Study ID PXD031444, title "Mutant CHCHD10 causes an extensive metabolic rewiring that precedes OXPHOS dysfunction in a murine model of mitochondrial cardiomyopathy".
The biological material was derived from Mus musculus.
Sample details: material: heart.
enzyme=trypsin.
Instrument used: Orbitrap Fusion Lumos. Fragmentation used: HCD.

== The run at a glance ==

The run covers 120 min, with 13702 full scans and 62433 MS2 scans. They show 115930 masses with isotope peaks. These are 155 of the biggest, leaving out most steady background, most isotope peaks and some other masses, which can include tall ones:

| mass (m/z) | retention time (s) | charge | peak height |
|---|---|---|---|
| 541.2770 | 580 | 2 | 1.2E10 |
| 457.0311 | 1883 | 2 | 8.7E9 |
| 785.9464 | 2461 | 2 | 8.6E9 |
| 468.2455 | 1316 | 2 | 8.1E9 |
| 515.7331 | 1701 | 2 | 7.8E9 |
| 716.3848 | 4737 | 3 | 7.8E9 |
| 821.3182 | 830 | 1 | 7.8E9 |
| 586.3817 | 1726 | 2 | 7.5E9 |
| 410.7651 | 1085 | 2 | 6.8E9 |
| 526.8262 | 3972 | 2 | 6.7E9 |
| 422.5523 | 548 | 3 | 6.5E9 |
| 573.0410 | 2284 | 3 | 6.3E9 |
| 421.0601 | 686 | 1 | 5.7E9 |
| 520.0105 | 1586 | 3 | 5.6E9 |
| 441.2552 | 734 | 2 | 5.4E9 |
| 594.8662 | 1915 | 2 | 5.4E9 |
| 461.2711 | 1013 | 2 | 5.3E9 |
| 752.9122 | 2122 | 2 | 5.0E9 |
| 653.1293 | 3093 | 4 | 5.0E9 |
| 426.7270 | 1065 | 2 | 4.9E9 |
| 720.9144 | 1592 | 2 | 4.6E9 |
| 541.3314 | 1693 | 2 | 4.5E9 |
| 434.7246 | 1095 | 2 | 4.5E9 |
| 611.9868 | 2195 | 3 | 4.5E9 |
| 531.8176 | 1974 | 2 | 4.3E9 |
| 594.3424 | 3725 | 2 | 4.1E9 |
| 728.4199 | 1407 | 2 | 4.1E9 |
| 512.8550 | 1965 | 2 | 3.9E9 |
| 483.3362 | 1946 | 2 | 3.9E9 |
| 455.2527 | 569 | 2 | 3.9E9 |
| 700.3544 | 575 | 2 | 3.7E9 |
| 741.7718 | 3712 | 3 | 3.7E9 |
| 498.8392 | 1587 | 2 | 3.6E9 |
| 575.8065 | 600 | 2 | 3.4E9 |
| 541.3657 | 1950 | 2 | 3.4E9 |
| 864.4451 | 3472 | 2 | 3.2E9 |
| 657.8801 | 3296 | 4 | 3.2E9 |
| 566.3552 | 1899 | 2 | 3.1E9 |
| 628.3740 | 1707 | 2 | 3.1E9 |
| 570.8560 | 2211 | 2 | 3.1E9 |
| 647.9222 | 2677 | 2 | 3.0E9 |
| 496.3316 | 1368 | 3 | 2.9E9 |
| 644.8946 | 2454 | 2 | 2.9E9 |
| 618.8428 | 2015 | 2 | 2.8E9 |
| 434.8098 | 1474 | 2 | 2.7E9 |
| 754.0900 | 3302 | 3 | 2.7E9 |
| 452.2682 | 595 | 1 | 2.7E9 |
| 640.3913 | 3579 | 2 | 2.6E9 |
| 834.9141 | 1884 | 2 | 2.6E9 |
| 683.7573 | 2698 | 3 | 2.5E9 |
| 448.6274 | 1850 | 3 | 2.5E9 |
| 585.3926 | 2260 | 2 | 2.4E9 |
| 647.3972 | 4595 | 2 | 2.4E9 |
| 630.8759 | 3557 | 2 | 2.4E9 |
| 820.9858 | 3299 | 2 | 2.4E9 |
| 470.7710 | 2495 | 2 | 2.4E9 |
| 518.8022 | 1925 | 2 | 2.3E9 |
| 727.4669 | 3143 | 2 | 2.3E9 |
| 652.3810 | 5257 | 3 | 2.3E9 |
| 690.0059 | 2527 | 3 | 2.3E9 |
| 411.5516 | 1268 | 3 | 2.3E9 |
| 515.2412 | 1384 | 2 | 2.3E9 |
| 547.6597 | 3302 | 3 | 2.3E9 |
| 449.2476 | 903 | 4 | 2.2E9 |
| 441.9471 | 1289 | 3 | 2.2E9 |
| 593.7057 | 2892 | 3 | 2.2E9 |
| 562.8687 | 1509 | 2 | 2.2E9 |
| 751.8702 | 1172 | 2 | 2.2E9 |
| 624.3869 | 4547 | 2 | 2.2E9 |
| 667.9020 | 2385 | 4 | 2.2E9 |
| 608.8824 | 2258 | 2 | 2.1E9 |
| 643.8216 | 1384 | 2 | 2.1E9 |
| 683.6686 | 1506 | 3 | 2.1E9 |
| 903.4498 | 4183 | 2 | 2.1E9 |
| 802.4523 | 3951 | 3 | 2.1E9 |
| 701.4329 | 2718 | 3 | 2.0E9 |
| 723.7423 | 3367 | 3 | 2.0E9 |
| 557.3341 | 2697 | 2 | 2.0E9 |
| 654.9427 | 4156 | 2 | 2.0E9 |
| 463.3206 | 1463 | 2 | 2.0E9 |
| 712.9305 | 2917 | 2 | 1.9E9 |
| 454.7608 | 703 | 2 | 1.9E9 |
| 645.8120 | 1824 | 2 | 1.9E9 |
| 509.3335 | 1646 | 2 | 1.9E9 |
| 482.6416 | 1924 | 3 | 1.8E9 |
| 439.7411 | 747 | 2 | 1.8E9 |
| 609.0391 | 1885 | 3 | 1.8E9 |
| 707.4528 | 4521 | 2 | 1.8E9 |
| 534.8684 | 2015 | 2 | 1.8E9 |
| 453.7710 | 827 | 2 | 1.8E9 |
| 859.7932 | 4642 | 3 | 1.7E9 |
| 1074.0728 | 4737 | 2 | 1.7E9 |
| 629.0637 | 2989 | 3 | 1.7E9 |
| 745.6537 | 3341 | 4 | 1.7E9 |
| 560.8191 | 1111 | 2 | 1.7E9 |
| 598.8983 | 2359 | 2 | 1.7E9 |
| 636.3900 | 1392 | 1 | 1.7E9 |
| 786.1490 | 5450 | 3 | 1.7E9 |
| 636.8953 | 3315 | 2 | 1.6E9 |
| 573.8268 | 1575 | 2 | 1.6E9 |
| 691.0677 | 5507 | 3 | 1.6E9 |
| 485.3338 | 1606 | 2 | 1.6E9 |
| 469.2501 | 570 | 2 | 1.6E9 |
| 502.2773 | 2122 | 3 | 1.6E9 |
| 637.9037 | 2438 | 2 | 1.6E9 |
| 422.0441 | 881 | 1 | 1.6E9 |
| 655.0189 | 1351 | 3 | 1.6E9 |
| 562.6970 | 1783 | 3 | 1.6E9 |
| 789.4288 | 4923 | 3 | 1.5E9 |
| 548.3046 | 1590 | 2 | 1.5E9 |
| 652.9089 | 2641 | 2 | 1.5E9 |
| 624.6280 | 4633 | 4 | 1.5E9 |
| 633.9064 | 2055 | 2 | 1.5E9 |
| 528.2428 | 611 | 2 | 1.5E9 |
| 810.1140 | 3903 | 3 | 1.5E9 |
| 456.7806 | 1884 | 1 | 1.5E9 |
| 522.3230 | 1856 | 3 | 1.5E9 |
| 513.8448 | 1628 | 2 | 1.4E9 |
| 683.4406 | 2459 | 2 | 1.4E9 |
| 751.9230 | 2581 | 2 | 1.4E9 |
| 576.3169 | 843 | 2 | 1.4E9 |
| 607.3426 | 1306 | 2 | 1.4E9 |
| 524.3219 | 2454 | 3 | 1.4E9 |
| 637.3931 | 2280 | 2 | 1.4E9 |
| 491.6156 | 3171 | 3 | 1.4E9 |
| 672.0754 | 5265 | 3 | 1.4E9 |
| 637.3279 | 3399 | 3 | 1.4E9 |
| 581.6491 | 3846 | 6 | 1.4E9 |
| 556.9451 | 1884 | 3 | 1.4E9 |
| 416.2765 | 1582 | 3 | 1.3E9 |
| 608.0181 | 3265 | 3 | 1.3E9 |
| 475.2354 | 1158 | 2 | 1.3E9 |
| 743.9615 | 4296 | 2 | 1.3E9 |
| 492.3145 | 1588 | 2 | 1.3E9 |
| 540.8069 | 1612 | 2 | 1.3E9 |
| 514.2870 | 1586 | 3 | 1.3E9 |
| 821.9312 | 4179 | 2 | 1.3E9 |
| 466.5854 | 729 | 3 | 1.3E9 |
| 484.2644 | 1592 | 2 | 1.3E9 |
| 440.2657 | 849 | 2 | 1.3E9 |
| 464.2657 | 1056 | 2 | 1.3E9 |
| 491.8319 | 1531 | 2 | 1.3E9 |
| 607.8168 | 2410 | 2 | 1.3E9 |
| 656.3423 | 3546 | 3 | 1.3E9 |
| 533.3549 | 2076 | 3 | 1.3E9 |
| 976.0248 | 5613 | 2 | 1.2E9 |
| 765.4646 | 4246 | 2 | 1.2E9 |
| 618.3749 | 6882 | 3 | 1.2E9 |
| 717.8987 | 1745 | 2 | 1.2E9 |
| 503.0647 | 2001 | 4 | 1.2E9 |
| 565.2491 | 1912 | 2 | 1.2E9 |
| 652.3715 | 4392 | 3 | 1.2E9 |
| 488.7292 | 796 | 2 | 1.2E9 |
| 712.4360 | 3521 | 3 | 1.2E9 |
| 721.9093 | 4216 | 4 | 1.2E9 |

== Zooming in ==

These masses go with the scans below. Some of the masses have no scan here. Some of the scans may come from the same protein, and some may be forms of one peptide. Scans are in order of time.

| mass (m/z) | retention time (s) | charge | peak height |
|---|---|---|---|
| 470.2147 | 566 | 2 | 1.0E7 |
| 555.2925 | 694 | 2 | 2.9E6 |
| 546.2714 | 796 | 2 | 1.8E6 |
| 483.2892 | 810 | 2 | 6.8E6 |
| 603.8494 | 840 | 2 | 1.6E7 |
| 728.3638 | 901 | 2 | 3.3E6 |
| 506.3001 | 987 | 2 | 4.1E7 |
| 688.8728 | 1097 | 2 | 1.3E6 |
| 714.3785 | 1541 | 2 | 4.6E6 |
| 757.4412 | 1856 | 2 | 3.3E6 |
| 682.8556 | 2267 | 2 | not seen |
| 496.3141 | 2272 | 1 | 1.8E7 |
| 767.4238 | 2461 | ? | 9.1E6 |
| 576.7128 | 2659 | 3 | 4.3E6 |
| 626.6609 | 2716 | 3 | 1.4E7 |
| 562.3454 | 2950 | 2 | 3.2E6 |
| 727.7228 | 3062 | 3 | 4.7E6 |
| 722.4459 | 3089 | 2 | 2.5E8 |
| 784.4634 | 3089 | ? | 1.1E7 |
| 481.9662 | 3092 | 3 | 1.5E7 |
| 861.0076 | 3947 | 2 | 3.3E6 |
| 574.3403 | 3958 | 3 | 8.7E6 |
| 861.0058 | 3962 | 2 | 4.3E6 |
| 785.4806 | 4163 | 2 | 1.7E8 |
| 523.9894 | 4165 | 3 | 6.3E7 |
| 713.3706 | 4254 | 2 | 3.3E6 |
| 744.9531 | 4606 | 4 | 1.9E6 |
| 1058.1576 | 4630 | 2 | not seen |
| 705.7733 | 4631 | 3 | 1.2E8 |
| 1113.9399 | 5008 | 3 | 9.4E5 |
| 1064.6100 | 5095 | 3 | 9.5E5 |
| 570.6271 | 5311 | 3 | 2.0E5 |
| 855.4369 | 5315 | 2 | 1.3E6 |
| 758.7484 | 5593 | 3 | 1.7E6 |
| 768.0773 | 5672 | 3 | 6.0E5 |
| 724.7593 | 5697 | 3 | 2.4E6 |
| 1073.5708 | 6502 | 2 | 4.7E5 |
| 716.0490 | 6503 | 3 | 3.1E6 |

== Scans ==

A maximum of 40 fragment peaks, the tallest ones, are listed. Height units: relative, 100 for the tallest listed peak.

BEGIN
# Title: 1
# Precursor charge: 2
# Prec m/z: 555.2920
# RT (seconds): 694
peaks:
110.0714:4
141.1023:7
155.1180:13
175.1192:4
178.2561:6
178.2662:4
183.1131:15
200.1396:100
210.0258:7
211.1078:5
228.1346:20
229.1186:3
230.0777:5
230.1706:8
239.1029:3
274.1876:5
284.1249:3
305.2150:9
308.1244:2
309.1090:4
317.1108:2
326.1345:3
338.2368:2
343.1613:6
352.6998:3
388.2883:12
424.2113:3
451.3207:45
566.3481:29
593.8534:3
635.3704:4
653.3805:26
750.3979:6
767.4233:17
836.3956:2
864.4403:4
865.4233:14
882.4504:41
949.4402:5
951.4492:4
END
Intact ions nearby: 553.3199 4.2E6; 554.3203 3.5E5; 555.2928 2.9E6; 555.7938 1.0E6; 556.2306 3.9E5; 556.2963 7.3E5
Top candidate: NIDNSDK[+304.2071] (0.99)
Source protein: BAG family molecular chaperone regulator 2 (Bag2, Q91YN9)
Fragment annotation: 200.1396: a2+ | 451.3207: y1+ | 882.4504: y5+ | 566.3481: y2+ | 653.3805: y3+ | 228.1346: b2+ | 767.4233: y4+ | 865.4233: y5-NH3+ | 305.2150: intact tag | 343.1613: b3+ | 750.3979: y4-NH3+ | 230.0777: DN internal | 211.1078: b2-NH3+ | 635.3704: y3-H2O+ | 864.4403: y5-H2O+ | 326.1345: b3-NH3+ | 229.1186: ID internal | 317.1108: DNS internal

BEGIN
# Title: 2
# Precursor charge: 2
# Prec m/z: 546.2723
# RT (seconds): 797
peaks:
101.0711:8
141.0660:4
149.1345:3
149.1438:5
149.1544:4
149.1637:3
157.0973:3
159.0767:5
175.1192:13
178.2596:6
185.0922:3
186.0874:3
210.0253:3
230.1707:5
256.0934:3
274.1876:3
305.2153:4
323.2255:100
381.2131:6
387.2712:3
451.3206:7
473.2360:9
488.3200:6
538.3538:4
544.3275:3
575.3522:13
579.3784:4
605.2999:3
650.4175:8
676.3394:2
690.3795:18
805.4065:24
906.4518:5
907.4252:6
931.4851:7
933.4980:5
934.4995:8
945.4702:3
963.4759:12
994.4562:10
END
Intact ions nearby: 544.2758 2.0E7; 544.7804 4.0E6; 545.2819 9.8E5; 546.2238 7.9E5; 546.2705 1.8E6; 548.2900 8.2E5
Top candidate: unknown

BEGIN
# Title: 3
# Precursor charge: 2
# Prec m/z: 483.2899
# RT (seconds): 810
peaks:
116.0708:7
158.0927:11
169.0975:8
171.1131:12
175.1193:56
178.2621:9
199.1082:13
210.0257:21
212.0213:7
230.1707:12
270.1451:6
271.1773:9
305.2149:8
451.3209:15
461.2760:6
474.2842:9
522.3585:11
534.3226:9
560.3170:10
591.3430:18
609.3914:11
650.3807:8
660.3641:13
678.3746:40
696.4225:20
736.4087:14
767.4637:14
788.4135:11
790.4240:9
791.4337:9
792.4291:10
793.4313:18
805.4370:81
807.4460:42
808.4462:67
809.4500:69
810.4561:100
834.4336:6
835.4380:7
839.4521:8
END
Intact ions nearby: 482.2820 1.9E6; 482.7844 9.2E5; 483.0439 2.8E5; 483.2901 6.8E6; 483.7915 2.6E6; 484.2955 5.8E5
Top candidate: [+304.2071]-GTAGLSR (0.40); [+304.2071]-GTAGSLR (0.25); [+304.2071]-TGIAGSR (0.20)
Source protein: Gasdermin-A (Gsdma, Q9EST1), if the peptide is right
Fragment annotation (best match): 175.1193: y1+ | 591.3430: b4+ | 158.0927: y1-NH3+ | 474.2842: precursor-H2O++ | 534.3226: b3+ | 305.2149: intact tag

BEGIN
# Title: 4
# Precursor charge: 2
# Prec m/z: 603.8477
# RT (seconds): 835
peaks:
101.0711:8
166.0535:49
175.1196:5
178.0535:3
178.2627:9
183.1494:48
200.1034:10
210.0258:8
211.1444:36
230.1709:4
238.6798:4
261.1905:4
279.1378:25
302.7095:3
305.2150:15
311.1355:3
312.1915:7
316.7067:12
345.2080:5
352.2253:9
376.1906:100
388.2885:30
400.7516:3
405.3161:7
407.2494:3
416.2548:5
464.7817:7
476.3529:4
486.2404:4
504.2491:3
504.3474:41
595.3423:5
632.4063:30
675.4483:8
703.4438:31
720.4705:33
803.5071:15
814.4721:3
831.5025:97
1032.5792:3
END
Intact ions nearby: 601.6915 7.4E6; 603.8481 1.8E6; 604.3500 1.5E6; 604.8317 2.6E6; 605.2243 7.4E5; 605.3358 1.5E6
Top candidate: K[+304.2071]AQAQPIM[+15.9949] (0.85)
Source protein: ATP synthase peripheral stalk subunit b, mitochondrial (Atp5pb, Q9CQQ7)
Fragment annotation: 376.1906: y3+ | 831.5025: b5+ | 166.0535: y1+ | 183.1494: PI-CO internal | 504.3474: b2+ | 211.1444: PI internal | 703.4438: b4+ | 632.4063: b3+ | 279.1378: y2+ | 305.2150: intact tag | 803.5071: a5+ | 200.1034: AQ internal | 352.2253: b4++ | 675.4483: a4+ | 101.0711: imm. Q | 312.1915: y3-CH4SO+ | 405.3161: a1+ | 464.7817: b6++ | 416.2548: b5++ | 476.3529: a2+ | 486.2404: y4-H2O+ | 814.4721: b5-NH3+ | 407.2494: b5-H2O++ | 504.2491: y4+

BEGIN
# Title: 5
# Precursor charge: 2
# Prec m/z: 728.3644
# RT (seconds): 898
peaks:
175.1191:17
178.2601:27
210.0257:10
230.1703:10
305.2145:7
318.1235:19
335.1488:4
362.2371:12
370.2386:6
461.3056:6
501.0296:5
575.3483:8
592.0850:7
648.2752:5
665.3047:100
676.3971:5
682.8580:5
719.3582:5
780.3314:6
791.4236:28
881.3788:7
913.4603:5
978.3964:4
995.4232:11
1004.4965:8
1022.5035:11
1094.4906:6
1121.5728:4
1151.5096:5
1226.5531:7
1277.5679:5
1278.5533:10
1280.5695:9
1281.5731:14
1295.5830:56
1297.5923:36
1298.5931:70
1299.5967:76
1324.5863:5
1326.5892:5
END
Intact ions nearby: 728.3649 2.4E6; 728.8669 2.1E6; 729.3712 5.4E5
Top candidate: [+304.2071]-GVNTDSGSVC[+57.0215]R (0.99)
Source protein: Xaa-Pro dipeptidase (Pepd, Q11136)
Fragment annotation: 665.3047: y6+ | 791.4236: b5+ | 318.1235: y2-NH3+ | 175.1191: y1+ | 362.2371: b1+ | 995.4232: y9+ | 1022.5035: b8+ | 575.3483: b3+ | 1004.4965: b8-H2O+ | 305.2145: intact tag | 881.3788: y8+ | 461.3056: b2+ | 1094.4906: y10+ | 780.3314: y7+ | 676.3971: b4+ | 719.3582: precursor-H2O++ | 648.2752: y6-NH3+ | 978.3964: y9-NH3+ | 1121.5728: b9+ | 335.1488: y2+

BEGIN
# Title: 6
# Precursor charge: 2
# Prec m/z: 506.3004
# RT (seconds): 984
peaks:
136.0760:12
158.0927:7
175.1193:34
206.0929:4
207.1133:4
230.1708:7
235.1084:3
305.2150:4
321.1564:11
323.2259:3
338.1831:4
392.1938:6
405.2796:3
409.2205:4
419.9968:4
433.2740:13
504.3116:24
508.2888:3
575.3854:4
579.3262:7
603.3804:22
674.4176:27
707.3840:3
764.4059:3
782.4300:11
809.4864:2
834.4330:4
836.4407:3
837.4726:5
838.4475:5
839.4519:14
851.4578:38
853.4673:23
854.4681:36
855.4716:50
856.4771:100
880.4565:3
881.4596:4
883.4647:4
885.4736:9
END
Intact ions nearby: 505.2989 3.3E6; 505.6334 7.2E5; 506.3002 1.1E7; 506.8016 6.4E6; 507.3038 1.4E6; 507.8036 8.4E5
Top candidate: [+304.2071]-GGLAAYR (0.85)
Source protein: NPC1-like intracellular cholesterol transporter 1 (Npc1l1, Q6T3U4)
Fragment annotation: 175.1193: y1+ | 674.4176: b5+ | 603.3804: b4+ | 136.0760: imm. Y | 321.1564: y2-NH3+ | 158.0927: y1-NH3+ | 392.1938: y3-NH3+ | 305.2150: intact tag | 409.2205: y3+ | 575.3854: a4+ | 338.1831: y2+

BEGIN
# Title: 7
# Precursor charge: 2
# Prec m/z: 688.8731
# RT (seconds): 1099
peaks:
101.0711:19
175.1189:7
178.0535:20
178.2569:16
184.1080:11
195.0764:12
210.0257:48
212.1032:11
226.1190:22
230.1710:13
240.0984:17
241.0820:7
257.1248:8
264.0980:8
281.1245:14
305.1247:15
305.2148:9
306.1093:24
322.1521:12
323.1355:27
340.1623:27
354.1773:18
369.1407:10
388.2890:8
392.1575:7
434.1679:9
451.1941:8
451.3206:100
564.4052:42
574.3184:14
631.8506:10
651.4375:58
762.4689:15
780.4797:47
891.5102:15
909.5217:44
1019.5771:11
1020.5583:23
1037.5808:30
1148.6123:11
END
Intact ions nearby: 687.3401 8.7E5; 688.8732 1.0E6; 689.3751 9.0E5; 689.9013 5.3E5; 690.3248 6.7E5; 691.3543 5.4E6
Top candidate: NPQQEESLK[+304.2071] (0.99)
Source protein: BAG family molecular chaperone regulator 2 (Bag2, Q91YN9)
Fragment annotation: 451.3206: y1+ | 651.4375: y3+ | 780.4797: y4+ | 909.5217: y5+ | 564.4052: y2+ | 1037.5808: y6+ | 340.1623: b3+ | 323.1355: b3-NH3+ | 1020.5583: y6-NH3+ | 226.1190: PQ internal | 101.0711: imm. Q | 354.1773: PQQ internal | 762.4689: y4-H2O+ | 891.5102: y5-H2O+ | 574.3184: y7-H2O++ | 195.0764: b2-NH3+ | 322.1521: b3-H2O+ | 1019.5771: y6-H2O+ | 1148.6123: y7-NH3+ | 184.1080: a2+ | 212.1032: b2+ | 631.8506: y8++ | 305.2148: intact tag | 257.1248: QQ internal | 451.1941: b4-NH3+

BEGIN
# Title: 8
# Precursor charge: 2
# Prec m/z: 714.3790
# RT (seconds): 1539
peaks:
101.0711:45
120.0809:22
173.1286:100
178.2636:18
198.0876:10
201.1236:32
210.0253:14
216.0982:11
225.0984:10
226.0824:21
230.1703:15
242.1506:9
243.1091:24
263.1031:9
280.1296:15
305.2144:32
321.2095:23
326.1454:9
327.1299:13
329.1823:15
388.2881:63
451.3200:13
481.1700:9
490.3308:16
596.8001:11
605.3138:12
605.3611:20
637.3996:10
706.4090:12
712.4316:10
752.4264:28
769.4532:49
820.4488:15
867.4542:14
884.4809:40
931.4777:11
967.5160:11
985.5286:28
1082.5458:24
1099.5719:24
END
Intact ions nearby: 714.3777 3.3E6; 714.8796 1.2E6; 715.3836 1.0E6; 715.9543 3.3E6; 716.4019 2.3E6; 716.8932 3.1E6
Top candidate: SLQNTDGK[+304.2071]FN (0.99)
Source protein: BAG family molecular chaperone regulator 2 (Bag2, Q91YN9)
Fragment annotation: 173.1286: a2+ | 769.4532: y4+ | 101.0711: imm. Q | 884.4809: y5+ | 201.1236: b2+ | 305.2144: intact tag | 752.4264: y4-NH3+ | 985.5286: y6+ | 1099.5719: y7+ | 1082.5458: y7-NH3+ | 243.1091: QN internal | 120.0809: imm. F | 605.3611: DGK[+304.2071] internal | 490.3308: GK[+304.2071] internal | 280.1296: y2+ | 329.1823: b3+ | 867.4542: y5-NH3+ | 605.3138: y8-H2O++ | 706.4090: TDGK[+304.2071] internal | 216.0982: NT internal | 967.5160: y6-H2O+ | 198.0876: NT-H2O internal | 637.3996: GK[+304.2071]F internal | 712.4316: y3+ | 263.1031: y2-NH3+ | 242.1506: LQ internal

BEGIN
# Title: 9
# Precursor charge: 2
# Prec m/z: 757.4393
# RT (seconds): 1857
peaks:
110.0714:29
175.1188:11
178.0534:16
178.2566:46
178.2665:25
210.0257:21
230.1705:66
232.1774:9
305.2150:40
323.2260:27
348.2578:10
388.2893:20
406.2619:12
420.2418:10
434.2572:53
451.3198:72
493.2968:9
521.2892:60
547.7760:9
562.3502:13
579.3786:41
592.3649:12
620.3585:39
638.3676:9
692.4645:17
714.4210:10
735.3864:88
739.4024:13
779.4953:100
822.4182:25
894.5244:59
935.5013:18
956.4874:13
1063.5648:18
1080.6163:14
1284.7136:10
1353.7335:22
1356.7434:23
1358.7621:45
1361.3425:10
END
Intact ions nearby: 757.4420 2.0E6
Top candidate: [+304.2071]-ESVN[+0.9840]SIQK[+304.2071] (0.99)
Source protein: Carnitine O-acetyltransferase (Crat, P47934)
Fragment annotation: 779.4953: y4+ | 735.3864: b4+ | 451.3198: y1+ | 521.2892: b2+ | 894.5244: y5+ | 434.2572: b1+ | 579.3786: y2+ | 305.2150: intact tag | 620.3585: b3+ | 822.4182: b5+ | 1063.5648: b7+ | 935.5013: b6+ | 692.4645: y3+ | 1080.6163: y7+ | 562.3502: y2-NH3+ | 592.3649: a3+ | 406.2619: a1+ | 493.2968: a2+

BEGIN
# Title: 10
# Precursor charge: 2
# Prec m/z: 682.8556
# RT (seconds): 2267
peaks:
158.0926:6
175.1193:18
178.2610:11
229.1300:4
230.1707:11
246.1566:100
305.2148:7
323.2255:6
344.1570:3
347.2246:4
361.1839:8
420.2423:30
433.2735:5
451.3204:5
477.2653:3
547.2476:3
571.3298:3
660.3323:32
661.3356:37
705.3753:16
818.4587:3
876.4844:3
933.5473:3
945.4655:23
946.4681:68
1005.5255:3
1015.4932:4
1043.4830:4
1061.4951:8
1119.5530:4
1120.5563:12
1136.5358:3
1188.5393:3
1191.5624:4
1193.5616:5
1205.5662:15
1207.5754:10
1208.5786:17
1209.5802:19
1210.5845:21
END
Top candidate: [+304.2071]-DGEVLEDQR (0.98)
Source protein: C230071H18Rik protein (C230071H18Rik, Q8C801)
Fragment annotation: 660.3323: y5+ | 420.2423: b1+ | 945.4655: y8+ | 175.1193: y1+ | 705.3753: b4+ | 305.2148: intact tag | 158.0926: y1-NH3+ | 818.4587: b5+ | 477.2653: b2+ | 547.2476: y4+

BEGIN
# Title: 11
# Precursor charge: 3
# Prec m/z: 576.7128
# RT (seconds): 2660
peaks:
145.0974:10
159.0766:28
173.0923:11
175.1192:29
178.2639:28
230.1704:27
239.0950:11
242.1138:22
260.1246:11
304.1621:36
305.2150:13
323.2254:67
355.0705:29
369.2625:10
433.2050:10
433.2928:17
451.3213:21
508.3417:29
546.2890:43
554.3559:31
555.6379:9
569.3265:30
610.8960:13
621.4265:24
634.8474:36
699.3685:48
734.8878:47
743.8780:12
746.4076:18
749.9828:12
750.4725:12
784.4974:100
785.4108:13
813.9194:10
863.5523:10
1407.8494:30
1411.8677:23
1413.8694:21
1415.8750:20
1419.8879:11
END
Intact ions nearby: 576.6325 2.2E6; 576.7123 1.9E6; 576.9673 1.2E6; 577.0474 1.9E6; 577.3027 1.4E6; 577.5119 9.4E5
Top candidate: [+304.2071]-K[+304.2071]QLELGK[+304.2071] (0.99)
Source protein: Alpha-1-acid glycoprotein 1 (Orm1, Q60590)
Fragment annotation: 554.3559: b4++ | 508.3417: y2+ | 621.4265: y3+ | 451.3213: y1+ | 433.2928: b2++ | 610.8960: b5++ | 305.2150: intact tag | 750.4725: y4+ | 863.5523: y5+ | 369.2625: b1++

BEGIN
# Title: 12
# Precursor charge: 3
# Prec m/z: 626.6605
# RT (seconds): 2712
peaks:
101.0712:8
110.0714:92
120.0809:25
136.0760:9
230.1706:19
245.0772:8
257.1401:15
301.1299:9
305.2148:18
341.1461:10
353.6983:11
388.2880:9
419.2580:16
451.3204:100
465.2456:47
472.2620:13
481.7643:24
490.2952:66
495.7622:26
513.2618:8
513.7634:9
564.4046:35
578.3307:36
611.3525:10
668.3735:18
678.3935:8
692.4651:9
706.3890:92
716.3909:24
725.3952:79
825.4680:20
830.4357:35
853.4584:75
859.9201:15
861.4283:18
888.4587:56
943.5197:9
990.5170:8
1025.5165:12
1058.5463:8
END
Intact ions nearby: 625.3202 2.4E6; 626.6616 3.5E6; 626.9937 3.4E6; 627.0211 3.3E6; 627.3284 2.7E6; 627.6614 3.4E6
Top candidate: [+304.2071]-C[+57.0215]IQFHYGGC[+57.0215]K[+304.2071] (0.99)
Source protein: Protein AMBP (Ambp, Q07456)
Fragment annotation: 451.3204: y1+ | 706.3890: b3+ | 110.0714: imm. H | 725.3952: y4+ | 853.4584: b4+ | 888.4587: y5+ | 465.2456: b1+ | 578.3307: b2+ | 495.7622: b5++ | 120.0809: imm. F | 825.4680: a4+ | 668.3735: y3+ | 305.2148: intact tag | 1025.5165: y6+ | 611.3525: y2+ | 136.0760: imm. Y | 301.1299: HY internal | 513.7634: y6++ isotope | 990.5170: b5+ | 513.2618: y6++ | 678.3935: a3+ | 101.0712: imm. Q
Probable co-eluting peptide: [+304.2071]-NAPENLDEQIK[+304.2071], 3+, precursor 627.02. Ions: 490.2952: b2+ | 564.4046: y2+ | 692.4651: y3+ | 716.3909: b4+ | 830.4357: b5+ | 943.5197: b6+ | 1058.5463: b7+

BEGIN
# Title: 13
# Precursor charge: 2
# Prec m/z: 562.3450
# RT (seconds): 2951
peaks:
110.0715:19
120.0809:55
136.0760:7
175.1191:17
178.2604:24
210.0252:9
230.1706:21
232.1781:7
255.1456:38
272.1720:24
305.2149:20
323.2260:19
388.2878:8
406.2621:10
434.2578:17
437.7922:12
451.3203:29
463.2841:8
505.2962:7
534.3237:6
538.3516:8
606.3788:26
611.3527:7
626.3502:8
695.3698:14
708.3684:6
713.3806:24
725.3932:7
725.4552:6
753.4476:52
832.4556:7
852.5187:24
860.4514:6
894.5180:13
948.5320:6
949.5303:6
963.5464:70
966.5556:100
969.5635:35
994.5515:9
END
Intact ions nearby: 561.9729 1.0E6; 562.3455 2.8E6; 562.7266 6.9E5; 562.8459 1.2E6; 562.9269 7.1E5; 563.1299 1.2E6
Top candidate: [+304.2071]-STLFVPR (0.98)
Source protein: Xaa-Pro dipeptidase (Pepd, Q11136)
Fragment annotation: 120.0809: imm. F | 753.4476: b4+ | 255.1456: y2-NH3+ | 606.3788: b3+ | 852.5187: b5+ | 272.1720: y2+ | 305.2149: intact tag | 175.1191: y1+ | 725.4552: a4+
Probable co-eluting peptide: [+304.2071]-TGYSFVNC[+57.0215]K[+304.2071], 3+, precursor 561.97. Ions: 451.3203: y1+ | 463.2841: b2+ | 611.3527: y2+ | 626.3502: b3+ | 713.3806: b4+ | 725.3932: y3+ | 860.4514: b5+

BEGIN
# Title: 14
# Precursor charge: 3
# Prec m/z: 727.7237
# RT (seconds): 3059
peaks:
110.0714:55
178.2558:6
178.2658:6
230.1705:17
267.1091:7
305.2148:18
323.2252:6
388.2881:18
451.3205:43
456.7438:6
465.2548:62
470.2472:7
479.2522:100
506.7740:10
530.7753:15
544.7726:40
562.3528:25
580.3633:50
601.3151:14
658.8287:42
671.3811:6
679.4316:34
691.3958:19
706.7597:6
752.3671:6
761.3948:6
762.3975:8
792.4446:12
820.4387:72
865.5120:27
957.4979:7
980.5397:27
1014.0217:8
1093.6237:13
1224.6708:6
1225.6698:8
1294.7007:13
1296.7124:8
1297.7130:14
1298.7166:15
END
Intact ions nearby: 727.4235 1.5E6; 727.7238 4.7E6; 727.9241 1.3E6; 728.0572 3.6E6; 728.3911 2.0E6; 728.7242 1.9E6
Top candidate: K[+304.2071]EEEHMIDWVEK[+304.2071] (0.55); [+304.2071]-KEEEHMIDWVEK[+304.2071] (0.45)
The peaks do not settle the modification site.
Source protein: ATP synthase peripheral stalk subunit b, mitochondrial (Atp5pb, Q9CQQ7)
Fragment annotation (best match): 479.2522: b5++ | 820.4387: b4+ | 110.0714: imm. H | 580.3633: y2+ | 451.3205: y1+ | 658.8287: b8++ | 544.7726: b6++ | 679.4316: y3+ | 865.5120: y4+ | 980.5397: y5+ | 562.3528: b2+ | 691.3958: b3+ | 305.2148: intact tag | 601.3151: b7++ | 1093.6237: y6+ | 792.4446: a4+ | 1225.6698: y7+ isotope | 957.4979: b5+ | 267.1091: EH internal | 470.2472: b5-H2O++ | 1224.6708: y7+

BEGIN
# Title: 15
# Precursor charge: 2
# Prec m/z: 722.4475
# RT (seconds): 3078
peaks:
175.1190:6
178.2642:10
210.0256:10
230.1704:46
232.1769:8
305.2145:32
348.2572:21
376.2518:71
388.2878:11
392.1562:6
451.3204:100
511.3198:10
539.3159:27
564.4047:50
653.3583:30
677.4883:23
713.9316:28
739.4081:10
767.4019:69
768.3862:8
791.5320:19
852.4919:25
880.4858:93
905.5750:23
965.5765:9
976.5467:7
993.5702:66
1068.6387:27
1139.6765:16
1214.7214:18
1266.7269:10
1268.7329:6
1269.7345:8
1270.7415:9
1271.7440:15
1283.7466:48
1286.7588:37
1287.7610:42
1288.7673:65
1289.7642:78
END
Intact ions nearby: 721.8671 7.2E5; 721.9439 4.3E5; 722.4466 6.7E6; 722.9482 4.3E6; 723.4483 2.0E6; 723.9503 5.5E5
Top candidate: [+304.2071]-AYNNLIK[+304.2071] (0.99)
Source protein: Carnitine O-acetyltransferase (Crat, P47934)
Fragment annotation: 451.3204: y1+ | 880.4858: b5+ | 376.2518: b1+ | 767.4019: b4+ | 993.5702: b6+ | 564.4047: y2+ | 305.2145: intact tag | 653.3583: b3+ | 713.9316: precursor-NH3++ | 1068.6387: y6+ | 539.3159: b2+ | 852.4919: a5+ | 905.5750: y5+ | 677.4883: y3+ | 348.2572: a1+ | 791.5320: y4+ | 511.3198: a2+ | 739.4081: a4+ | 965.5765: a6+ | 976.5467: b6-NH3+ | 392.1562: YNN internal

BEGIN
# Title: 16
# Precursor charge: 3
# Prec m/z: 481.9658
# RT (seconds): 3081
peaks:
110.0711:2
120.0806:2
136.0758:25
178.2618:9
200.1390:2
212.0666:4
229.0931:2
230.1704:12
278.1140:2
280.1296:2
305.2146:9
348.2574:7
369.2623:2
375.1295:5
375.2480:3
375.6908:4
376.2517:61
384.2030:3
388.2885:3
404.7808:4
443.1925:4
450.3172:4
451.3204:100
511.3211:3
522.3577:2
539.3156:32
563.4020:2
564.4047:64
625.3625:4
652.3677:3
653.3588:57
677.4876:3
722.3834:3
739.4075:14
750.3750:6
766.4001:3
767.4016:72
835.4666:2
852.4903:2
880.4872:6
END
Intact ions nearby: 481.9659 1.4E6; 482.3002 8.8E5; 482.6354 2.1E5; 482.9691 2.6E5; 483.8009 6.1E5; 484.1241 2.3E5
The same neutral mass as scan 15, at another charge and at about the same time. The peaks in common include scan 15's b1+, b2+, b3+, b4+, b5+, y1+, y2+ and y3+.
Top candidate: [+304.2071]-AYNNLIK[+304.2071] (0.99)
Source protein: Carnitine O-acetyltransferase (Crat, P47934)
Fragment annotation: 451.3204: y1+ | 767.4016: b4+ | 564.4047: y2+ | 376.2517: b1+ | 653.3588: b3+ | 539.3156: b2+ | 136.0758: imm. Y | 739.4075: a4+ | 305.2146: intact tag | 348.2574: a1+ | 880.4872: b5+ | 750.3750: b4-NH3+ | 625.3625: a3+ | 677.4876: y3+ | 511.3211: a2+ | 852.4903: a5+ | 229.0931: NN internal | 278.1140: YN internal

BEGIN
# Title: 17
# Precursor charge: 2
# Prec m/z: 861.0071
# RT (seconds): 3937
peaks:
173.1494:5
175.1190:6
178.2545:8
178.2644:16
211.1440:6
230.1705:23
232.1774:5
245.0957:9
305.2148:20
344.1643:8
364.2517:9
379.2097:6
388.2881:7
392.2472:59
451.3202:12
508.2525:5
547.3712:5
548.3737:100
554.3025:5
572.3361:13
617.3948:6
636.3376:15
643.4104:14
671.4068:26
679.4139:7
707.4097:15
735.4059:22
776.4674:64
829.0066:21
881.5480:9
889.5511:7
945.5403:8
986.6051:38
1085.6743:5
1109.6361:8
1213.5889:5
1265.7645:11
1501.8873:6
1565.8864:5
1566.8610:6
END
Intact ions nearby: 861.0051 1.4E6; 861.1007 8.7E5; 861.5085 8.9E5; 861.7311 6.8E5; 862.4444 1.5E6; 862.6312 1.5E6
Top candidate: [+304.2071]-SPM[+15.9949]VPLPMPK[+304.2071] (0.99)
Source protein: Carnitine O-acetyltransferase (Crat, P47934)
Fragment annotation: 548.3737: y2+ | 776.4674: y4+ | 392.2472: b1+ | 986.6051: y6+ | 671.4068: b4-CH4SO+ | 735.4059: b4+ | 829.0066: precursor-CH4SO++ | 305.2148: intact tag | 636.3376: b3+ | 707.4097: a4+ | 572.3361: b3-CH4SO+ | 451.3202: y1+ | 1265.7645: y9-CH4SO+ | 881.5480: b6-CH4SO+ | 245.0957: PM[+15.9949] internal | 364.2517: a1+ | 344.1643: PM[+15.9949]V internal | 945.5403: b6+ | 1109.6361: b8-CH4SO+ | 679.4139: y3+ | 889.5511: y5+ | 211.1440: PL internal | 1085.6743: y7+ | 554.3025: PM[+15.9949]VPL internal

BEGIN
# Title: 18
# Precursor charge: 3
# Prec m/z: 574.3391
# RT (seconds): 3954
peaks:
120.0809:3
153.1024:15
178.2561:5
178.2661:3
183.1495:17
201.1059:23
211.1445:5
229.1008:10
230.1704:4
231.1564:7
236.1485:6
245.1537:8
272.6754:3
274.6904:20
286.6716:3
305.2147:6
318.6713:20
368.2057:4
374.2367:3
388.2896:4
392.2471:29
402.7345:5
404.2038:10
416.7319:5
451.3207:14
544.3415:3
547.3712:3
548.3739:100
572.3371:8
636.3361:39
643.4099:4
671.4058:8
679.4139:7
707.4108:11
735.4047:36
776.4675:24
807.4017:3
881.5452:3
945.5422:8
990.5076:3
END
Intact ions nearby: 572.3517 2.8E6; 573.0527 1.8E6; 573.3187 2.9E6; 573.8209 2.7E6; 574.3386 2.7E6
The same neutral mass as scan 17, in a different charge state and at about the same time. Shared peaks include scan 17's b1+, b3+, b4+, b6+, y1+, y2+, y3+ and y4+.
Top candidate: [+304.2071]-SPM[+15.9949]VPLPMPK[+304.2071] (0.99)
Source protein: Carnitine O-acetyltransferase (Crat, P47934)
Fragment annotation: 548.3739: y2+ | 636.3361: b3+ | 735.4047: b4+ | 392.2471: b1+ | 776.4675: y4+ | 201.1059: PM-CO internal | 274.6904: y2++ | 183.1495: PL-CO internal | 451.3207: y1+ | 707.4108: a4+ | 229.1008: PM internal | 671.4058: b4-CH4SO+ | 572.3371: b3-CH4SO+ | 945.5422: b6+ | 679.4139: y3+ | 305.2147: intact tag | 211.1445: PL internal | 881.5452: b6-CH4SO+

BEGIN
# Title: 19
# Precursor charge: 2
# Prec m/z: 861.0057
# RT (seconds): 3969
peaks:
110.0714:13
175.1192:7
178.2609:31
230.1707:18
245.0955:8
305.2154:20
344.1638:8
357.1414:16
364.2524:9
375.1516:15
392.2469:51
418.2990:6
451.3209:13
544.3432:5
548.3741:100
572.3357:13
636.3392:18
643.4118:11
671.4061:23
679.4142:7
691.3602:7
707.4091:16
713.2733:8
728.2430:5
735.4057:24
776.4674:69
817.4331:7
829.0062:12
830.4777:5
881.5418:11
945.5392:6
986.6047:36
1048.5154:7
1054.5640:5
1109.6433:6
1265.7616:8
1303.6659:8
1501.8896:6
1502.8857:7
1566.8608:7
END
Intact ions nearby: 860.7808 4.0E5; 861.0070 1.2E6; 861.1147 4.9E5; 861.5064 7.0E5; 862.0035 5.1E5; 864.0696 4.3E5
Same neutral mass as scan 18, at another charge and at about the same time. Shared peaks include scan 18's b1+, b3+, b4+, b6+, y1+, y2+, y3+ and y4+.
Top candidate: [+304.2071]-SPM[+15.9949]VPLPMPK[+304.2071] (0.99)
Source protein: Carnitine O-acetyltransferase (Crat, P47934)
Fragment annotation: 548.3741: y2+ | 776.4674: y4+ | 392.2469: b1+ | 986.6047: y6+ | 735.4057: b4+ | 671.4061: b4-CH4SO+ | 305.2154: intact tag | 636.3392: b3+ | 707.4091: a4+ | 451.3209: y1+ | 572.3357: b3-CH4SO+ | 829.0062: precursor-CH4SO++ | 881.5418: b6-CH4SO+ | 364.2524: a1+ | 344.1638: PM[+15.9949]V internal | 1265.7616: y9-CH4SO+ | 245.0955: PM[+15.9949] internal | 679.4142: y3+ | 945.5392: b6+ | 1109.6433: b8-CH4SO+

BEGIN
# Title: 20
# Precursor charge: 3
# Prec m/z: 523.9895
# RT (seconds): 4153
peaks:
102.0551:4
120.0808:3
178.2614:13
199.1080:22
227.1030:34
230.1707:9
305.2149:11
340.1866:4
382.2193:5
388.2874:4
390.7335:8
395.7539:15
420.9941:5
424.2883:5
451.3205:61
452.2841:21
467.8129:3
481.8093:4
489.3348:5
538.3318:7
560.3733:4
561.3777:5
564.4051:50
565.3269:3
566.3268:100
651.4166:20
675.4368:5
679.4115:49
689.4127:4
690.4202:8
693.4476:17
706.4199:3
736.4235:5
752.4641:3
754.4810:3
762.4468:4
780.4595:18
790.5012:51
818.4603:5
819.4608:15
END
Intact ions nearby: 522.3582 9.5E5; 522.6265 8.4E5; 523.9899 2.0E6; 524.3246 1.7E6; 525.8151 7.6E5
Top candidate: [+304.2071]-FNITPEIK[+304.2071] (0.99)
Source protein: Carnitine O-acetyltransferase (Crat, P47934)
Fragment annotation: 566.3268: b2+ | 451.3205: y1+ | 790.5012: y4+ | 564.4051: y2+ | 679.4115: b3+ | 227.1030: PE internal | 199.1080: TP internal | 452.2841: b1+ | 651.4166: a3+ | 780.4595: b4+ | 693.4476: y3+ | 395.7539: y4++ | 305.2149: intact tag | 538.3318: a2+ | 424.2883: a1+ | 675.4368: y3-H2O+ | 762.4468: b4-H2O+ | 102.0551: imm. E | 340.1866: PEI internal | 752.4641: a4+ | 120.0808: imm. F

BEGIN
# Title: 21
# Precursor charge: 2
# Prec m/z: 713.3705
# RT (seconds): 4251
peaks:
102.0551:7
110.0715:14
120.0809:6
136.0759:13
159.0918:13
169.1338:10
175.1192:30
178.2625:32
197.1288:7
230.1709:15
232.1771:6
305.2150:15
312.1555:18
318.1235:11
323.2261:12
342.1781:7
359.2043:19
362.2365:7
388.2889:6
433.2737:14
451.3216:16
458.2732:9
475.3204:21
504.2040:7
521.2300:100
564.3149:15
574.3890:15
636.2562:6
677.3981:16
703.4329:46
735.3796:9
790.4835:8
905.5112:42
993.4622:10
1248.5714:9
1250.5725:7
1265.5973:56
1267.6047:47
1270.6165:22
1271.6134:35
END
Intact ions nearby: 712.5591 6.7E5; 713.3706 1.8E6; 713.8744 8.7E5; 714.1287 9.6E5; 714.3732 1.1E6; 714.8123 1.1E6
Top candidate: [+304.2071]-QMLLDWC[+57.0215]R (0.99)
Source protein: Smoothelin (Smtn, A0AAQ4VMU7)
Fragment annotation: 521.2300: y3+ | 905.5112: b5+ | 175.1192: y1+ | 677.3981: b3+ | 564.3149: b2+ | 305.2150: intact tag | 433.2737: b1+ | 159.0918: imm. W | 318.1235: y2-NH3+ | 993.4622: y7+ | 790.4835: b4+ | 504.2040: y3-NH3+ | 636.2562: y4+

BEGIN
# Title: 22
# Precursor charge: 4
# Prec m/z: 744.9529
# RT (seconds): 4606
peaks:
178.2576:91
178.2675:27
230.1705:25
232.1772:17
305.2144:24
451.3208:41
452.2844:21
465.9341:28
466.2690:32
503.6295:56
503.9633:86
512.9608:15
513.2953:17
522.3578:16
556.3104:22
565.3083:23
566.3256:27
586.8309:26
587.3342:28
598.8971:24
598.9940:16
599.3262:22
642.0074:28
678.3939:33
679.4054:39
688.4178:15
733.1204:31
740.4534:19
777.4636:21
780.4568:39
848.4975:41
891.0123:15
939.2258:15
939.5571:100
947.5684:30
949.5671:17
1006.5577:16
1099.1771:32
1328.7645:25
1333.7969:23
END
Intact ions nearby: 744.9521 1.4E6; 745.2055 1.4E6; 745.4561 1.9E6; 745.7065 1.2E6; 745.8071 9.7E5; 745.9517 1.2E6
Compared with scan 20, the neutral mass is about 1406.84 Da heavier. Recurring here: scan 20's b1+, b2+, b3+, b4+ and y1+. Moved by the same mass, divided by the ion's charge: that scan's y4++ to 1099.1771 (y11++ here).
Top candidate: [+304.2071]-FNITPEIK[+304.2071]NDIEK[+304.2071]AK[+304.2071] (0.99)
Source protein: Carnitine O-acetyltransferase (Crat, P47934)
Fragment annotation: 451.3208: y1+ | 679.4054: b3+ | 780.4568: b4+ | 1099.1771: y11++ | 733.1204: y11+++ | 566.3256: b2+ | 305.2144: intact tag | 598.8971: y5++ | 452.2844: b1+ | 740.4534: precursor-H2O++++ | 522.3578: y2+ | 1006.5577: b6+ | 891.0123: b10++

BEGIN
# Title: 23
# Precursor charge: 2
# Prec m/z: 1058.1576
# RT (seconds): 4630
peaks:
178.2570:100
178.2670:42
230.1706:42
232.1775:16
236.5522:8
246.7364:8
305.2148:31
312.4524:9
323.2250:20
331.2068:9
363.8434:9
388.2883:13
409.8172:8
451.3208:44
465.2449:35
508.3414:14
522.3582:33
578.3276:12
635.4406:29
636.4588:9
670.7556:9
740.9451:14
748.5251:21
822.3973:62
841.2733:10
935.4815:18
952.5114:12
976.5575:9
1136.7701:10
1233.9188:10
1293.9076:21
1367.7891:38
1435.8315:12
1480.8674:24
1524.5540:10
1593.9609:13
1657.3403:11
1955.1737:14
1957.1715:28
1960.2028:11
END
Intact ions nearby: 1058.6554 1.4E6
Top candidate: [+304.2071]-C[+57.0215]IEDLK[+304.2071]LLAK[+304.2071] (0.99)
Source protein: ATP synthase peripheral stalk subunit b, mitochondrial (Atp5pb, Q9CQQ7)
Fragment annotation: 822.3973: b4+ | 451.3208: y1+ | 1367.7891: b6+ | 465.2449: b1+ | 522.3582: y2+ | 305.2148: intact tag | 635.4406: y3+ | 1480.8674: b7+ | 748.5251: y4+ | 1293.9076: y6+ | 935.4815: b5+ | 740.9451: b7++ | 1593.9609: b8+ | 578.3276: b2+

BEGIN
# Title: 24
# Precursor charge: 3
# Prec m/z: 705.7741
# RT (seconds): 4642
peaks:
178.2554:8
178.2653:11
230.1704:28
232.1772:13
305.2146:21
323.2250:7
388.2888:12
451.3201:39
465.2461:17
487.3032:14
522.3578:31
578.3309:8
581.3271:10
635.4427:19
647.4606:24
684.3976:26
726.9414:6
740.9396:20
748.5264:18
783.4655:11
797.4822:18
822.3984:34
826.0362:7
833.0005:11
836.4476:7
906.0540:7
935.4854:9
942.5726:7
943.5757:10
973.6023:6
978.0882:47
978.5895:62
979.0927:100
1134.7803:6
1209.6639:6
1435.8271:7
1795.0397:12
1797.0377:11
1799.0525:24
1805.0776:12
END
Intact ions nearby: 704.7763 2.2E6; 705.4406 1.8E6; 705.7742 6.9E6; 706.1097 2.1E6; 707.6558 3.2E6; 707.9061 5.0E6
The same neutral mass as scan 23, at another charge and at about the same time. Recurring here: scan 23's b2+, b4+, b5+, b7++, y1+, y2+, y3+ and y4+.
Top candidate: [+304.2071]-C[+57.0215]IEDLK[+304.2071]LLAK[+304.2071] (0.99)
Source protein: ATP synthase peripheral stalk subunit b, mitochondrial (Atp5pb, Q9CQQ7)
Fragment annotation: 451.3201: y1+ | 822.3984: b4+ | 522.3578: y2+ | 684.3976: b6++ | 647.4606: y6++ | 305.2146: intact tag | 740.9396: b7++ | 635.4427: y3+ | 748.5264: y4+ | 797.4822: b8++ | 465.2461: b1+ | 833.0005: b9++ | 935.4854: b5+ | 578.3309: b2+ | 826.0362: y9++

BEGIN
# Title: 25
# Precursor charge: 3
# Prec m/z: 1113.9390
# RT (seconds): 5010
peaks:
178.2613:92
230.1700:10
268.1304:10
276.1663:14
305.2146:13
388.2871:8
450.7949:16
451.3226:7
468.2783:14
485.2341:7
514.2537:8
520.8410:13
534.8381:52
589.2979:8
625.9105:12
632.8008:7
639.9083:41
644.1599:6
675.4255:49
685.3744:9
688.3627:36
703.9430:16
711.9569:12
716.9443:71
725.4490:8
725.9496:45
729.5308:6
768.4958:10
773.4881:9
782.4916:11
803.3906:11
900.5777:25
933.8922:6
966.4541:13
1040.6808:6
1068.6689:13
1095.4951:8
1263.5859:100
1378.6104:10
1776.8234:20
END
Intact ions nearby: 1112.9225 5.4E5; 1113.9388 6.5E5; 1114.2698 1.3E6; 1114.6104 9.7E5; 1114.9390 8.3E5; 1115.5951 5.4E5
Top candidate: [+304.2071]-YK[+304.2071]PAPLATLPSTLDPAEYDVSPETR (0.99)
Source protein: NADH dehydrogenase [ubiquinone] 1 beta subcomplex subunit 4 (Ndufb4, Q9CQC7)
Fragment annotation: 1263.5859: y11+ | 716.9443: b8-H2O++ | 534.8381: b4++ | 675.4255: b7++ | 725.9496: b8++ | 639.9083: b6++ | 688.3627: y6+ | 900.5777: b2+ | 1776.8234: y16+ | 450.7949: b2++ | 276.1663: y2+ | 468.2783: b1+ | 1068.6689: b4+ | 305.2146: intact tag | 966.4541: y8+ | 782.4916: b9++ | 803.3906: y7+ | 1378.6104: y12+ | 773.4881: b9-H2O++ | 1095.4951: y9+ | 589.2979: y5+ | 514.2537: PSTLD internal | 485.2341: y4-NH3+ | 1040.6808: a4+

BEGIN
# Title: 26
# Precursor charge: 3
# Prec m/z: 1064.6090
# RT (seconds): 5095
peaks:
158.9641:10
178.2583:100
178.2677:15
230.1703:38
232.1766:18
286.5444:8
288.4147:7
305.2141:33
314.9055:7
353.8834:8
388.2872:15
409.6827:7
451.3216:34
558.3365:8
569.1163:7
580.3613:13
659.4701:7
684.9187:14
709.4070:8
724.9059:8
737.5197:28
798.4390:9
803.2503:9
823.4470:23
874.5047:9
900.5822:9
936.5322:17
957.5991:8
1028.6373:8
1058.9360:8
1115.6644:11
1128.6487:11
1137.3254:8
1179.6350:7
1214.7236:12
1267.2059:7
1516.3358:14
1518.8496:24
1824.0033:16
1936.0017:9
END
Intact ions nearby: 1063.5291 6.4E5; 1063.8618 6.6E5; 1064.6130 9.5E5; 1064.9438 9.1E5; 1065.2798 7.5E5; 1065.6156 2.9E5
Top candidate: [+304.2071]-K[+304.2071]YGASFGEFIDK[+304.2071]LNEEK[+304.2071] (0.99)
Source protein: ATP synthase peripheral stalk subunit b, mitochondrial (Atp5pb, Q9CQQ7)
Fragment annotation: 451.3216: y1+ | 305.2141: intact tag | 737.5197: b1+ | 823.4470: y4+ | 936.5322: y5+ | 1824.0033: b11+ | 684.9187: y6++ | 580.3613: y2+ | 1115.6644: b5+ | 1128.6487: b12++ | 798.4390: b9++ | 900.5822: b2+ | 558.3365: b5++ | 709.4070: y3+ | 957.5991: b3+ | 1028.6373: b4+ | 1058.9360: precursor-NH3+++ | 724.9059: b8++

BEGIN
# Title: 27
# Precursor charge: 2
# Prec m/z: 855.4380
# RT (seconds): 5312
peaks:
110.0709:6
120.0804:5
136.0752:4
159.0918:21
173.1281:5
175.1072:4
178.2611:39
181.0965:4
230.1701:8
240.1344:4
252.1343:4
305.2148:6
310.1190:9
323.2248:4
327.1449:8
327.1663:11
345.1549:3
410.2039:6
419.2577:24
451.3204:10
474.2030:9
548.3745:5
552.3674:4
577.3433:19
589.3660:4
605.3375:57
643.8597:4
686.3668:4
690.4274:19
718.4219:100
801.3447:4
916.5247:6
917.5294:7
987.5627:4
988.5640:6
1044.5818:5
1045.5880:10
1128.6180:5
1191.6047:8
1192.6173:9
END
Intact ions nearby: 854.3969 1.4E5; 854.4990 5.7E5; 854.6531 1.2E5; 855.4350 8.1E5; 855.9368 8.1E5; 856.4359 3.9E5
Top candidate: [+304.2071]-NWIPTAGM[+15.9949]WGTVG (0.98)
Source protein: Cytochrome b-c1 complex subunit 10 (Uqcr11, Q9CPX8)
Fragment annotation: 718.4219: b3+ | 605.3375: b2+ | 419.2577: b1+ | 159.0918: imm. W | 690.4274: a3+ | 577.3433: a2+ | 327.1663: PTAG internal | 1192.6173: b8+ isotope | 474.2030: PTAGM[+15.9949] internal | 1191.6047: b8+ | 327.1449: WGT-H2O internal | 917.5294: b5+ isotope | 916.5247: b5+ | 305.2148: intact tag | 1044.5818: b7+ | 987.5627: b6+ | 175.1072: y2+ | 345.1549: WGT internal

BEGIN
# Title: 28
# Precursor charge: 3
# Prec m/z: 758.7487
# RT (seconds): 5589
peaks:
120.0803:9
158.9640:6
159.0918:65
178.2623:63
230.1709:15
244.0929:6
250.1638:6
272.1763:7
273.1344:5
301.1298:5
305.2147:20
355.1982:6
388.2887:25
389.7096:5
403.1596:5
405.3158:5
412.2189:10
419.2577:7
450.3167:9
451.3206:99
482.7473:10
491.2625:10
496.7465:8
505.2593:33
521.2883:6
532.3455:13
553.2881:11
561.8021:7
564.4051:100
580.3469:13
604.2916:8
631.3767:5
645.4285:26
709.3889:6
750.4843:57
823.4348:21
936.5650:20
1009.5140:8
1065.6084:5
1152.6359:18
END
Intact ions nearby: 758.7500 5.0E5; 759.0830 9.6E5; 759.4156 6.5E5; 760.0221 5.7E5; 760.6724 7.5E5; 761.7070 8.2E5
Top candidate: K[+304.2071]M[+15.9949]ENWLSEWWLK[+304.2071] (0.90); [+304.2071]-KM[+15.9949]ENWLSEWWLK[+304.2071] (0.10)
The peaks do not settle the modification site.
Source protein: Carnitine O-acetyltransferase (Crat, P47934)
Fragment annotation (best match): 564.4051: y2+ | 451.3206: y1+ | 159.0918: imm. W | 750.4843: y3+ | 505.2593: b5++ | 823.4348: b4+ | 305.2147: intact tag | 936.5650: y4+ | 1152.6359: y6+ | 580.3469: b2+ | 553.2881: b6-NH3++ | 412.2189: b4++ | 496.7465: b5-NH3++ | 1009.5140: b5+ | 561.8021: b6++ | 709.3889: b3+ | 355.1982: b3++ | 244.0929: EN internal | 403.1596: SEW internal | 301.1298: NW internal | 273.1344: NW-CO internal | 405.3158: a1+ | 1065.6084: y5+

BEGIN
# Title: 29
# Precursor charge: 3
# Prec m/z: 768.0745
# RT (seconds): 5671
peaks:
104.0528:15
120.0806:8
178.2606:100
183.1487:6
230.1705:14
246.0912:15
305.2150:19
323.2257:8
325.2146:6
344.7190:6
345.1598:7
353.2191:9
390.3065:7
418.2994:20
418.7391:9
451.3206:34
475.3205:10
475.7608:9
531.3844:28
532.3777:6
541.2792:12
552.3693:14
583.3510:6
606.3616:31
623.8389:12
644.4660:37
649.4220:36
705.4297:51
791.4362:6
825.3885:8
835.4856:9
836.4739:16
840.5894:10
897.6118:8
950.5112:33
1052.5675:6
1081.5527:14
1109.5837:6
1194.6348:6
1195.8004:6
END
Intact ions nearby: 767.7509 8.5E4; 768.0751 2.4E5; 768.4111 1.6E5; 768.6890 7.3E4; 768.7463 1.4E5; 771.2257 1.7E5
Top candidate: [+304.2071]-GLMVMNMISDAEGPTK[+304.2071] (0.98)
Source protein: MTOR-associated protein MEAK7 (Meak7, Q8K0P3)
Fragment annotation: 705.4297: b4+ | 649.4220: y3+ | 451.3206: y1+ | 950.5112: b6+ | 606.3616: b3+ | 305.2150: intact tag | 836.4739: b5+ | 104.0528: imm. M | 246.0912: MN internal | 552.3693: y2+ | 1081.5527: b7+ | 475.3205: b2+ | 835.4856: y5+ | 345.1598: VMN internal | 325.2146: y3++ | 1194.6348: b8+ | 344.7190: y4-H2O++

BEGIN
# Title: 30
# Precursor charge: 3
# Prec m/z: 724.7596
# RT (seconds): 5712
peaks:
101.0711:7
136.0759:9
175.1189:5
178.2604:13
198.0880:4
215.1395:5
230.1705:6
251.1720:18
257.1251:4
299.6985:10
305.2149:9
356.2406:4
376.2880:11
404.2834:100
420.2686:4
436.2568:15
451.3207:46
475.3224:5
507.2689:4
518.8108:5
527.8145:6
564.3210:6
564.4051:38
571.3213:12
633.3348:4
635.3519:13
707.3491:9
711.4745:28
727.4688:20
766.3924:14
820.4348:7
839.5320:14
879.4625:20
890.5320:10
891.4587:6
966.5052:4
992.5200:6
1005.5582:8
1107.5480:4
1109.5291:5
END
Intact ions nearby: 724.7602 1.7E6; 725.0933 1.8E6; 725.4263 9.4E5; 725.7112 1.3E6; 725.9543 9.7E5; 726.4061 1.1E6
Top candidate: [+304.2071]-VPPLQQSLDYYLK[+304.2071] (0.99)
Source protein: Carnitine O-acetyltransferase (Crat, P47934)
Fragment annotation: 404.2834: b1+ | 451.3207: y1+ | 564.4051: y2+ | 711.4745: b4+ | 727.4688: y3+ | 436.2568: PPLQ internal | 839.5320: b5+ | 376.2880: a1+ | 890.5320: y4+ | 136.0759: imm. Y | 305.2149: intact tag | 1005.5582: y5+ | 101.0711: imm. Q | 257.1251: QQ internal

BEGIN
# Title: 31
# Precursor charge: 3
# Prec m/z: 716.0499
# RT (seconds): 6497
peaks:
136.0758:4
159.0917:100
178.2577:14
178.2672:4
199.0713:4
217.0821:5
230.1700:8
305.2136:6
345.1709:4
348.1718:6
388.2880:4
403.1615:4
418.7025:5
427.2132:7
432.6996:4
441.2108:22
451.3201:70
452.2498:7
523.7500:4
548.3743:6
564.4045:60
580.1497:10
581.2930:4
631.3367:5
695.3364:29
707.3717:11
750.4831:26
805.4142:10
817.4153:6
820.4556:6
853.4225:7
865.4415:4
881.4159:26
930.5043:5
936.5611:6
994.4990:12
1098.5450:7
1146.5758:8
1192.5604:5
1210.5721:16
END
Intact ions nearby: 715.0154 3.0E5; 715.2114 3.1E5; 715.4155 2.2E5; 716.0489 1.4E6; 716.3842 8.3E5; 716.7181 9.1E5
Against scan 28, the neutral mass is about 128.10 Da lighter. Shared peaks include that scan's y1+, y2+, y3+ and y4+. Moved by the same mass: scan 28's b2+ to 452.2498 (b1+ here), b3+ to 581.2930 (b2+ here), b4+ to 695.3364 (b3+ here), b5+ to 881.4159 (b4+ here).
Top candidate: [+304.2071]-M[+15.9949]ENWLSEWWLK[+304.2071] (0.99)
Source protein: Carnitine O-acetyltransferase (Crat, P47934)
Fragment annotation: 159.0917: imm. W | 451.3201: y1+ | 564.4045: y2+ | 695.3364: b3+ | 881.4159: b4+ | 750.4831: y3+ | 1210.5721: b7+ | 994.4990: b5+ | 1146.5758: b7-CH4SO+ | 853.4225: a4+ | 452.2498: b1+ | 305.2136: intact tag | 936.5611: y4+ | 817.4153: b4-CH4SO+ | 631.3367: b3-CH4SO+ | 217.0821: SE internal | 930.5043: b5-CH4SO+ | 1192.5604: b7-H2O+ | 403.1615: SEW internal | 581.2930: b2+ | 199.0713: SE-H2O internal

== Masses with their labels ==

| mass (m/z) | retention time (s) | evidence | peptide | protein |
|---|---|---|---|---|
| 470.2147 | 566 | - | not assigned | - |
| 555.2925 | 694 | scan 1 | NIDNSDK[+304.2071] | Bag2 |
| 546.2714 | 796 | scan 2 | not assigned | - |
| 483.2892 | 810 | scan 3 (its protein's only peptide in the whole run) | [+304.2071]-GTAGLSR (only a guess) | Gsdma, if the peptide is right (rests on one peptide) |
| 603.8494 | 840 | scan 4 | K[+304.2071]AQAQPIM[+15.9949] | Atp5pb |
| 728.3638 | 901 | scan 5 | [+304.2071]-GVNTDSGSVC[+57.0215]R | Pepd |
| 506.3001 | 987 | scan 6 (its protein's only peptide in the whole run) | [+304.2071]-GGLAAYR | Npc1l1 (rests on one peptide) |
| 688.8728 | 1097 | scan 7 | NPQQEESLK[+304.2071] | Bag2 |
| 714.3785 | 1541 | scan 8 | SLQNTDGK[+304.2071]FN | Bag2 |
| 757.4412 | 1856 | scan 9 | [+304.2071]-ESVN[+0.9840]SIQK[+304.2071] | Crat |
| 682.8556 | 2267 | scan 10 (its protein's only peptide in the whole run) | [+304.2071]-DGEVLEDQR | C230071H18Rik protein (Q8C801) (rests on one peptide) |
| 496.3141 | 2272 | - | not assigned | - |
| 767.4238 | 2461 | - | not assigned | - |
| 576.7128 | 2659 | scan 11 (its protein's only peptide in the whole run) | [+304.2071]-K[+304.2071]QLELGK[+304.2071] | Orm1 (rests on one peptide) |
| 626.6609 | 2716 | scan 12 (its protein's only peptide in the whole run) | [+304.2071]-C[+57.0215]IQFHYGGC[+57.0215]K[+304.2071] | Ambp (rests on one peptide) |
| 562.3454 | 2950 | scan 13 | [+304.2071]-STLFVPR | Pepd |
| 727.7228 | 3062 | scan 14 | K[+304.2071]EEEHMIDWVEK[+304.2071] (site uncertain) | Atp5pb |
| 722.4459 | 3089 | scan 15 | [+304.2071]-AYNNLIK[+304.2071] | Crat |
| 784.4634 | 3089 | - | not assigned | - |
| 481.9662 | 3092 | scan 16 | [+304.2071]-AYNNLIK[+304.2071] | Crat |
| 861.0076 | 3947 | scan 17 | [+304.2071]-SPM[+15.9949]VPLPMPK[+304.2071] | Crat |
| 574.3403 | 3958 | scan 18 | [+304.2071]-SPM[+15.9949]VPLPMPK[+304.2071] | Crat |
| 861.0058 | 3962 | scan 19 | [+304.2071]-SPM[+15.9949]VPLPMPK[+304.2071] | Crat |
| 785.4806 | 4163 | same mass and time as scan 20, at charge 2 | [+304.2071]-FNITPEIK[+304.2071] | Crat |
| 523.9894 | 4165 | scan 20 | [+304.2071]-FNITPEIK[+304.2071] | Crat |
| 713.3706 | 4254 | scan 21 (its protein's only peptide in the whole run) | [+304.2071]-QMLLDWC[+57.0215]R | Smtn (rests on one peptide) |
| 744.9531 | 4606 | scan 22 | [+304.2071]-FNITPEIK[+304.2071]NDIEK[+304.2071]AK[+304.2071] | Crat |
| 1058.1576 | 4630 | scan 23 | [+304.2071]-C[+57.0215]IEDLK[+304.2071]LLAK[+304.2071] | Atp5pb |
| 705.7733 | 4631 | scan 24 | [+304.2071]-C[+57.0215]IEDLK[+304.2071]LLAK[+304.2071] | Atp5pb |
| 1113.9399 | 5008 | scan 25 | [+304.2071]-YK[+304.2071]PAPLATLPSTLDPAEYDVSPETR | Ndufb4 |
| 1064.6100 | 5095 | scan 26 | [+304.2071]-K[+304.2071]YGASFGEFIDK[+304.2071]LNEEK[+304.2071] | Atp5pb |
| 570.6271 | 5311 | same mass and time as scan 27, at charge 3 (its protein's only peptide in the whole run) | [+304.2071]-NWIPTAGM[+15.9949]WGTVG | Uqcr11 (rests on one peptide) |
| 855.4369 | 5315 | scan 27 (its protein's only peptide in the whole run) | [+304.2071]-NWIPTAGM[+15.9949]WGTVG | Uqcr11 (rests on one peptide) |
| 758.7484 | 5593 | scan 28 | K[+304.2071]M[+15.9949]ENWLSEWWLK[+304.2071] (site uncertain) | Crat |
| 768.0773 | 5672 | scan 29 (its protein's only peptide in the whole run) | [+304.2071]-GLMVMNMISDAEGPTK[+304.2071] | Meak7 (rests on one peptide) |
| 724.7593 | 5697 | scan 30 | [+304.2071]-VPPLQQSLDYYLK[+304.2071] | Crat |
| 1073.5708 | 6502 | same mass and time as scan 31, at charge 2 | [+304.2071]-M[+15.9949]ENWLSEWWLK[+304.2071] | Crat |
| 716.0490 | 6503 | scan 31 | [+304.2071]-M[+15.9949]ENWLSEWWLK[+304.2071] | Crat |

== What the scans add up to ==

- Scans 1, 7 and 8: 3 peptides of BAG family molecular chaperone regulator 2 (Bag2, Q91YN9). These scans cover residues 103-111, 180-186 and 201-210 of its 210 residues.
- Scans 4, 14, 23, 24 and 26: 4 peptides of ATP synthase peripheral stalk subunit b, mitochondrial (Atp5pb, Q9CQQ7). These scans cover residues 115-131, 210-221 and 239-256 of its 256 residues.
- Scans 5 and 13: 2 peptides of Xaa-Pro dipeptidase (Pepd, Q11136). These scans cover residues 93-99 and 149-159 of its 493 residues.
- Scans 9, 15, 16, 17, 18, 19, 20, 22, 28, 30 and 31: 8 peptides of Carnitine O-acetyltransferase (Crat, P47934). These scans cover residues 40-52, 93-104, 262-268, 274-281, 370-379 and 383-397 of its 626 residues.